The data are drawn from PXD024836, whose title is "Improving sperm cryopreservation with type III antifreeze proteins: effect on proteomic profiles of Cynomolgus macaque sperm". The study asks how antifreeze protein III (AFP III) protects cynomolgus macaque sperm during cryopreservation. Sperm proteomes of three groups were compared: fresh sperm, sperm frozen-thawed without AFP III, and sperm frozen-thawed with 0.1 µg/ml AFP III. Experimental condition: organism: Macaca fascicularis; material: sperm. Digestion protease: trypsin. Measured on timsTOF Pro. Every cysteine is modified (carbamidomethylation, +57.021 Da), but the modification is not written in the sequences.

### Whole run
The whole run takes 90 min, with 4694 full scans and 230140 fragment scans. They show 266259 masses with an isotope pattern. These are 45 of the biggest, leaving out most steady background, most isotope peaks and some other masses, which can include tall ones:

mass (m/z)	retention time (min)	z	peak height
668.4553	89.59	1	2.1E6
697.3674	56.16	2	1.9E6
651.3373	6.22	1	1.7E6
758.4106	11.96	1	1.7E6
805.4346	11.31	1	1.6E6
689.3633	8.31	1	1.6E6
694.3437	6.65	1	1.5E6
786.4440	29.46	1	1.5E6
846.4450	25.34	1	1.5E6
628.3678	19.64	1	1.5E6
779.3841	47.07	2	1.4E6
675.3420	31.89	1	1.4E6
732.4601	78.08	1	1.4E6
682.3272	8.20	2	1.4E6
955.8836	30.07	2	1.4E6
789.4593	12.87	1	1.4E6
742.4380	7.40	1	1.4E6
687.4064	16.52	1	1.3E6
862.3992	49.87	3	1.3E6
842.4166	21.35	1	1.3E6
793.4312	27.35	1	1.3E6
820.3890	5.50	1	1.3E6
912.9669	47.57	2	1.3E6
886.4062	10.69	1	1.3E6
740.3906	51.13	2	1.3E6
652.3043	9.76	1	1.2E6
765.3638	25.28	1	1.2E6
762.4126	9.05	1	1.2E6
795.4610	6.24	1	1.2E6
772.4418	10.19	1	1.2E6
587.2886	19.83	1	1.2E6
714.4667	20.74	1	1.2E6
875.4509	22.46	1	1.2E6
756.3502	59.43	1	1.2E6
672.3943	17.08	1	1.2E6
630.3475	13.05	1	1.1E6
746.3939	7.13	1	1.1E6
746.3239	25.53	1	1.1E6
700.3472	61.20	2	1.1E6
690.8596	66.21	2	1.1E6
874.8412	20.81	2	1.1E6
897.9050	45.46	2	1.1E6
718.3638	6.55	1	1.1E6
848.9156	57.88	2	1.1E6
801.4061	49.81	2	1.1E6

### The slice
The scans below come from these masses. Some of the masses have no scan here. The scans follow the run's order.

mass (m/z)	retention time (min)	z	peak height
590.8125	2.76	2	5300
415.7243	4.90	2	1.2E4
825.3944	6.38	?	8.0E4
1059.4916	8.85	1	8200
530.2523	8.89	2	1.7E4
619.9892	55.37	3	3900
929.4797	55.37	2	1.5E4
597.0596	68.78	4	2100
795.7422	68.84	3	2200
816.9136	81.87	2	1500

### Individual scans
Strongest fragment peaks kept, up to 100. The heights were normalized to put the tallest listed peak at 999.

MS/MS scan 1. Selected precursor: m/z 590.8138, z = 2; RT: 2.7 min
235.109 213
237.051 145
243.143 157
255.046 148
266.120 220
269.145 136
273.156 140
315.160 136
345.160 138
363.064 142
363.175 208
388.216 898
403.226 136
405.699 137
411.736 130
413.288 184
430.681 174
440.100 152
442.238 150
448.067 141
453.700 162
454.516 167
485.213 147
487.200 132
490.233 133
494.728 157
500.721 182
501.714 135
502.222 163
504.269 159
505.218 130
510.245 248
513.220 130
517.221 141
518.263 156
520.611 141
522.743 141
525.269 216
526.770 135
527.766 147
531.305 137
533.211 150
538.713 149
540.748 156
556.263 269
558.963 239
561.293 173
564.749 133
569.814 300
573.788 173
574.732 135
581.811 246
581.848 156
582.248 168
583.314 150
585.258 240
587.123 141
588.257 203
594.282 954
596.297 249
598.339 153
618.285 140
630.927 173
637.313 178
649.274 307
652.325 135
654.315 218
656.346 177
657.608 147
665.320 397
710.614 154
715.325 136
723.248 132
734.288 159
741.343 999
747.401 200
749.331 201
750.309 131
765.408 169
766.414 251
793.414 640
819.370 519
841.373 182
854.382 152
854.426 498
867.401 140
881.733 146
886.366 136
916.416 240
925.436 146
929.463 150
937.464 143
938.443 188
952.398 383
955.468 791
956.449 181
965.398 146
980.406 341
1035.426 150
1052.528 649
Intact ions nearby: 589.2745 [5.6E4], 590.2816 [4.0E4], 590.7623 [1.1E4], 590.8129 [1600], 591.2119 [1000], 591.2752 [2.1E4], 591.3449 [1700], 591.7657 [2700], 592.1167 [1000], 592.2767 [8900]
Peak annotations:
y4	388.216
y5	525.269
y6	654.315
y7	741.343
y8	854.426
y9	955.468
y10	1052.528
y10++	526.770
b6	656.346
b7	793.414
y3-H2O	273.156
y9-H2O	937.464
y9-NH3	938.443
y10-NH3++	518.263
b9-H2O	929.463
precursor-H2O++	581.811
int(PTISEH)	665.320
ID: KPTISEHPGSK (confidence 99%)

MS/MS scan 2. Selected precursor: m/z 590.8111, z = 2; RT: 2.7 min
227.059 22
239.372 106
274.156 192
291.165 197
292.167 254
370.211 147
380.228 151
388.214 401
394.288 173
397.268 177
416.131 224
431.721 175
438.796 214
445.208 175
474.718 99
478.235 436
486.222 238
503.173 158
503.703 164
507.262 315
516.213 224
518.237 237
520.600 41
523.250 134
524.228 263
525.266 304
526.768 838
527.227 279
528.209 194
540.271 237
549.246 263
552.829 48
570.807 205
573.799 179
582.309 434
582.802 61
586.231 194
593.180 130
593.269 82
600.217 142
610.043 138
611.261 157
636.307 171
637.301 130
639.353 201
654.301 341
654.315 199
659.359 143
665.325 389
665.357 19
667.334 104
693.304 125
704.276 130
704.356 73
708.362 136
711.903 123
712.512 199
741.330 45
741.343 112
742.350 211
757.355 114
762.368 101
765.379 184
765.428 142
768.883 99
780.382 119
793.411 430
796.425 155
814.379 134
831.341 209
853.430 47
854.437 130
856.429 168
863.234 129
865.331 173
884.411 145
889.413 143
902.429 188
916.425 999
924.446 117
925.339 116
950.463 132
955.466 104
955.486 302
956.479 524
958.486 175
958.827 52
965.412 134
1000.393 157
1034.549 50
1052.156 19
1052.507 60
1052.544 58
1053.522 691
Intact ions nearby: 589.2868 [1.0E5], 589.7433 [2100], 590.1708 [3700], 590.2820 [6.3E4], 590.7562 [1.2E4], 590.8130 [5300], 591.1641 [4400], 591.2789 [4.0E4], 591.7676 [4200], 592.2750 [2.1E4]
The same precursor as scan 1 and at about the same time. Shared peaks include scan 1's y4, y5, y6, y7, y8, y9, y10 and y10++.
Peak annotations:
y3	291.165
y4	388.214
y5	525.266
y6	654.315
y7	741.343
y8	854.437
y9	955.486
y9++	478.235
y10	1052.544
y10++	526.768
b7	793.411
y4-H2O	370.211
y5-H2O	507.262
y6-H2O	636.307
y6-NH3	637.301
precursor-NH3++	582.309
ID: KPTISEHPGSK (confidence 99%)

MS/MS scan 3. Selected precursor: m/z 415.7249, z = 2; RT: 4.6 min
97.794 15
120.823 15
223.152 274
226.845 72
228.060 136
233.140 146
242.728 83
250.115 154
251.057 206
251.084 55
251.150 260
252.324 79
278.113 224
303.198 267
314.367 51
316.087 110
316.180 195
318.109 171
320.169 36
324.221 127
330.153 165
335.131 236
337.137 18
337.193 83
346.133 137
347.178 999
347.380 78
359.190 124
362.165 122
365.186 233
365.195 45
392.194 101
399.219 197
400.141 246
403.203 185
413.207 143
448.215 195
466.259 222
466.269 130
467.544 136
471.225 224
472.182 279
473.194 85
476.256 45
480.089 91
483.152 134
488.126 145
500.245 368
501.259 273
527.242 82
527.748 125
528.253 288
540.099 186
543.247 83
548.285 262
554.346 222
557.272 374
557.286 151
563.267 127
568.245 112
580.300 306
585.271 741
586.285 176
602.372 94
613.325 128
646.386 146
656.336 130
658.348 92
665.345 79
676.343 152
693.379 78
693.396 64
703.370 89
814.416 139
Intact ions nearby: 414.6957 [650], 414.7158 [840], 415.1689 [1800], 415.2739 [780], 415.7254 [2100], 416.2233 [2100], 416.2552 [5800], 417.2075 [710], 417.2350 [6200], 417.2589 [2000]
Peak annotations:
y3	303.198
y4	466.269
y5	580.300
y6	693.396
b2	251.150
b3	365.195
b4	528.253
b5	585.271
b2-H2O	233.140
b3-H2O	347.178
b5-NH3	568.245
a2	223.152
a3	337.193
int(NYG)	335.131
int(INYG)	448.215
ID: HINYGVK (confidence 90%)

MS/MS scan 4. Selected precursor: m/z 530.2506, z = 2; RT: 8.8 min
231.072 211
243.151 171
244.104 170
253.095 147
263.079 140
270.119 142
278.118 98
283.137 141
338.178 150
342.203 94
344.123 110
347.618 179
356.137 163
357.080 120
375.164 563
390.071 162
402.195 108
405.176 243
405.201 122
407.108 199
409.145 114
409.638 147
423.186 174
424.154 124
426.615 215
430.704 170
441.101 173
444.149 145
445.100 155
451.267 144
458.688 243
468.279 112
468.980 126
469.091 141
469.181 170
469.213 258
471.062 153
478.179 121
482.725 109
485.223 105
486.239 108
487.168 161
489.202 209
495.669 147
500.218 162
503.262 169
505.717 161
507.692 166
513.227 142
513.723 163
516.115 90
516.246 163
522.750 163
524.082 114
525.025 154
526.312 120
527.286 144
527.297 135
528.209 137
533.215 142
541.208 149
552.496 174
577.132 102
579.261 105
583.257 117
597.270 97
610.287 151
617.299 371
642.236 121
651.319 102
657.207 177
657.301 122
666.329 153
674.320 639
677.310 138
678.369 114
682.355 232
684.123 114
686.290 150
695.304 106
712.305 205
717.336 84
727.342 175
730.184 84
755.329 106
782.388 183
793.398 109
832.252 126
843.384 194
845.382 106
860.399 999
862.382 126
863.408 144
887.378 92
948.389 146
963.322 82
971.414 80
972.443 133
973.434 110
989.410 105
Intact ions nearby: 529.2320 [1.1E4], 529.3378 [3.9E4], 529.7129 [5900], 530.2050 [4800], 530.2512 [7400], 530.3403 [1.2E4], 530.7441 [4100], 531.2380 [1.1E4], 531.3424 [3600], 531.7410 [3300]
Peak annotations:
y2	278.118
y3	375.164
y4	503.262
y5	617.299
y6	674.320
y7	860.399
y7++	430.704
b7	782.388
y4-NH3	486.239
y6-NH3	657.301
y7-NH3	843.384
y8-NH3	971.414
ID: AQWGNKPVC (confidence 99%)

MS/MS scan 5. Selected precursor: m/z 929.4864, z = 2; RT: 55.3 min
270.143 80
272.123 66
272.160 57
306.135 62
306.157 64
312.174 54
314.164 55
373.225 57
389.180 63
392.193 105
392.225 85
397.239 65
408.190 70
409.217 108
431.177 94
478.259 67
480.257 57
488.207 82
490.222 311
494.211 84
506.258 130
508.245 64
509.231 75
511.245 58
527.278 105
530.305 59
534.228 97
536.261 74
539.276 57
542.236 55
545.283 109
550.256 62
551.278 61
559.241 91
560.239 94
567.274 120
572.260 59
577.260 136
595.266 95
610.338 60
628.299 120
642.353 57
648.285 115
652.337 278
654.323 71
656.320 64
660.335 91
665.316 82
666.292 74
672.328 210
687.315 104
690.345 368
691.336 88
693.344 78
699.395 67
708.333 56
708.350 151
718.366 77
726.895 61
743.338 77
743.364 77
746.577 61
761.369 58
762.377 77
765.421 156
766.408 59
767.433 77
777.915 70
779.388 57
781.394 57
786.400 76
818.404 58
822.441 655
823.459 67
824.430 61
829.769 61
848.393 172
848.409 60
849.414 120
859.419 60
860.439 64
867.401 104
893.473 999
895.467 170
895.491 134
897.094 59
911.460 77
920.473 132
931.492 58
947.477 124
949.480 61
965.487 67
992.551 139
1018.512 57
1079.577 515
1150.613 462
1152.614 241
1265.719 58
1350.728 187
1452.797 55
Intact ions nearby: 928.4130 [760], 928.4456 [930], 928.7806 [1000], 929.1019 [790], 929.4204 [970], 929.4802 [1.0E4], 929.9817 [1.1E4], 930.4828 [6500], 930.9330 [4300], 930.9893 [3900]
Peak annotations:
y3	409.217
y4	480.257
y6	652.337
y7	765.421
y8	822.441
y9	893.473
y10	992.551
y11	1079.577
y12	1150.613
y14	1350.728
b6	595.266
b7	708.350
b8	779.388
b10	965.487
y3-NH3	392.193
b4-H2O	389.180
b5-H2O	490.222
b6-H2O	577.260
b7-H2O	690.345
b9-H2O	848.409
b10-H2O	947.477
b11-H2O	1018.512
a6	567.274
precursor-H2O++	920.473
int(SIA)	272.160
ID: AYATTSIASVAGLTAAAYR (confidence 99%)

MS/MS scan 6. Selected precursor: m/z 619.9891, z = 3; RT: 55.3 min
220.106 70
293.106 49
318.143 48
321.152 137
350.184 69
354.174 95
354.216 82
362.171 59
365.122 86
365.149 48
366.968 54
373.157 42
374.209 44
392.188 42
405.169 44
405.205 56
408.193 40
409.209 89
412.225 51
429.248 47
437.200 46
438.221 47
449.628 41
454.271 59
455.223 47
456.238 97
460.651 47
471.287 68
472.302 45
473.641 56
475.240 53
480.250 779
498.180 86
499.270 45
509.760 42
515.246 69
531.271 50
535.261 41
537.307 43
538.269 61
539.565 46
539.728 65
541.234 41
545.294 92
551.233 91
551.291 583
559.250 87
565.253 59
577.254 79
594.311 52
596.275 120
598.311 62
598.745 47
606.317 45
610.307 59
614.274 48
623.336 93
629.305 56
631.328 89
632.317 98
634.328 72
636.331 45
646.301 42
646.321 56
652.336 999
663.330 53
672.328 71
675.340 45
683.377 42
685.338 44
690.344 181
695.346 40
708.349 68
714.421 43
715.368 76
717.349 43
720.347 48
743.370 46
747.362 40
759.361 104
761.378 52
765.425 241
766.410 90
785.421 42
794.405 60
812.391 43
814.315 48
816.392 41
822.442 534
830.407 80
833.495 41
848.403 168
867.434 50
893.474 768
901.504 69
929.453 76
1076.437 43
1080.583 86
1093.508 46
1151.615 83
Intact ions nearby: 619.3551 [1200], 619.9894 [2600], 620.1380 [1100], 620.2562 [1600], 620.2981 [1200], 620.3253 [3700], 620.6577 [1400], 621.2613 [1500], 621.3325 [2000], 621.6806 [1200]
Same neutral mass as scan 5, at another charge and at about the same time. Recurring here: that scan's b7, y3, y4, y6, y7, y8 and y9.
Peak annotations:
y3	409.209
y4	480.250
y5	551.291
y6	652.336
y7	765.425
y8	822.442
y9	893.474
b7	708.349
y2-NH3	321.152
y3-NH3	392.188
y6-H2O	634.328
y7-H2O++	374.209
y13-H2O++	623.336
b6-H2O	577.254
b7-H2O	690.344
b8-H2O	761.378
b9-H2O	848.403
int(YATT)	437.200
ID: AYATTSIASVAGLTAAAYR (confidence 90%)

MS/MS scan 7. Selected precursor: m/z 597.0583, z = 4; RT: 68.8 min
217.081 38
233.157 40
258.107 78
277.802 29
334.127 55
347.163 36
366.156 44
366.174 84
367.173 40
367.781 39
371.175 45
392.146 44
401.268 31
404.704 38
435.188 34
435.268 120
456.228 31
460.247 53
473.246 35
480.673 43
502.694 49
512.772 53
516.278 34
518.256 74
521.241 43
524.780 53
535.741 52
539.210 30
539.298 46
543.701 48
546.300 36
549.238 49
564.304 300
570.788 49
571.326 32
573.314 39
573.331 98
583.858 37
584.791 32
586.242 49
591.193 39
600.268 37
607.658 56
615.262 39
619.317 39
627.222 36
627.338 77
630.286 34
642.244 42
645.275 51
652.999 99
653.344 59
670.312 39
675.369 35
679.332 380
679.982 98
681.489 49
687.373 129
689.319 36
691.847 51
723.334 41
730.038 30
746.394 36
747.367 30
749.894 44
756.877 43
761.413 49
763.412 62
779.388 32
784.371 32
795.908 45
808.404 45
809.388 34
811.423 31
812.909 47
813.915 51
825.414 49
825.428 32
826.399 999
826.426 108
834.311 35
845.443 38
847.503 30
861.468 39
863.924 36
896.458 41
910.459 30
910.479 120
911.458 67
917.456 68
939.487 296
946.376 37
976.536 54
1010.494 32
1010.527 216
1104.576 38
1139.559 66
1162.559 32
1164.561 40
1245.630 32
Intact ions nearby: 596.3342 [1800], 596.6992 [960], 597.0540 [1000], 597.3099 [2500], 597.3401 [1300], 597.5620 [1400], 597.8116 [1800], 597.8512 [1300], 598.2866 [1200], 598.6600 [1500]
Peak annotations:
y3	347.163
y4	460.247
y5	573.331
y6	687.373
y8	911.458
y8++	456.228
y9++	512.772
y10	1139.559
y16++	910.479
y17+++	652.999
y13-NH3++	747.367
ID: SLLDHPVLEELDLSHNLIGDR (confidence 90%)

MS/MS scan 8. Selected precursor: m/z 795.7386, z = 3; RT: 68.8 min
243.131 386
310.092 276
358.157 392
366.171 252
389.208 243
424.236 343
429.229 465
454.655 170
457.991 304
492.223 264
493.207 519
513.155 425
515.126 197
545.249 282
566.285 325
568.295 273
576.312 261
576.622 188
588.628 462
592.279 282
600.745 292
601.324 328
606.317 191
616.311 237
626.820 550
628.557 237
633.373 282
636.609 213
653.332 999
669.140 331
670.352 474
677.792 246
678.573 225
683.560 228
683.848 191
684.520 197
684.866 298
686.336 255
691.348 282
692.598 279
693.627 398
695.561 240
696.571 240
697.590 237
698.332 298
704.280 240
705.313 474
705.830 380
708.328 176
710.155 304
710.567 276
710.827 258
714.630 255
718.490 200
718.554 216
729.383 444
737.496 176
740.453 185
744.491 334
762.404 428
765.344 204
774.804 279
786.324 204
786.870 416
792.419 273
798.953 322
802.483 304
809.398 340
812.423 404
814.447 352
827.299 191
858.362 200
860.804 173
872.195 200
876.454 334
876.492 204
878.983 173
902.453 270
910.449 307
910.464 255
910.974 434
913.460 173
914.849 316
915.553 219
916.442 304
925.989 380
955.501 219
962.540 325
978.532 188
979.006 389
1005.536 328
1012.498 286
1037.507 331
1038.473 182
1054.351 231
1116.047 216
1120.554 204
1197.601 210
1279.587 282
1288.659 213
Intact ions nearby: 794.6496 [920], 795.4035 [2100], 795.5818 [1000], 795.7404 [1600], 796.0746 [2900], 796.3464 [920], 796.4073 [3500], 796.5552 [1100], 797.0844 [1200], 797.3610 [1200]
Peak annotations:
y12++	691.348
y16++	910.464
y17++	979.006
b4	429.229
b5	566.285
b7	762.404
ID: SLLDHPVLEELDLSHNLIGDR (confidence 60%); or another sequence or form (confidence 40%)

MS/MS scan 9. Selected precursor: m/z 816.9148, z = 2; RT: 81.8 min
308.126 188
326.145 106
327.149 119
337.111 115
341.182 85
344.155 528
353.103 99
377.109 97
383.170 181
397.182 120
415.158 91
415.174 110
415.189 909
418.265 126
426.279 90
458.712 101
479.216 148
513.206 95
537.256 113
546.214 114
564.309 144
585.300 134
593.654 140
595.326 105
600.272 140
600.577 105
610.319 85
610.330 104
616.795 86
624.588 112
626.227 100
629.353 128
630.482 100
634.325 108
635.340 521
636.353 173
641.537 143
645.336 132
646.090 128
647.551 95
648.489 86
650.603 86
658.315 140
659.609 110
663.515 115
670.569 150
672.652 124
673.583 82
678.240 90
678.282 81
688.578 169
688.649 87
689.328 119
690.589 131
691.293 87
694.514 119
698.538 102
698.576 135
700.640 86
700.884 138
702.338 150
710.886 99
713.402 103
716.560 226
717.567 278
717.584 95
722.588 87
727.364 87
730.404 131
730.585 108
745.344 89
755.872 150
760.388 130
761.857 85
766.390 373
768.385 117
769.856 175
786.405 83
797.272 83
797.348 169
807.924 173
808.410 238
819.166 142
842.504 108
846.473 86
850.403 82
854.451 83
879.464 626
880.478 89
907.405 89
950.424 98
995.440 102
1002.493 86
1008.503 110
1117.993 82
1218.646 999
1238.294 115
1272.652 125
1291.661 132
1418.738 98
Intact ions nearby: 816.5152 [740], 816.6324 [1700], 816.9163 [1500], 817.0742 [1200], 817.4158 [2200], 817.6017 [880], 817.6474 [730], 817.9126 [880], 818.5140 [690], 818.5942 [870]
Peak annotations:
y4	564.309
y5	635.340
y6	766.390
y7	879.464
y8	1008.503
y10	1218.646
y11++	645.336
b3	344.155
b4	415.189
y11-NH3	1272.652
y11-H2O++	636.353
b3-H2O	326.145
b4-H2O	397.182
precursor-H2O++	807.924
precursor-NH3++	808.410
ID: NTQAPLELMAEFLR (confidence 99%)

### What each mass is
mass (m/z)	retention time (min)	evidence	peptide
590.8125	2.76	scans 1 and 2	KPTISEHPGSK
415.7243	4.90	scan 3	HINYGVK
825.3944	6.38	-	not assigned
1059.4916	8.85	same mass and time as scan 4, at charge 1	AQWGNKPVC
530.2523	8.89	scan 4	AQWGNKPVC
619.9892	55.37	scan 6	AYATTSIASVAGLTAAAYR
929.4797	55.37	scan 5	AYATTSIASVAGLTAAAYR
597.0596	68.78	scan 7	SLLDHPVLEELDLSHNLIGDR
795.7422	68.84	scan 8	SLLDHPVLEELDLSHNLIGDR (uncertain)
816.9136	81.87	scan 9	NTQAPLELMAEFLR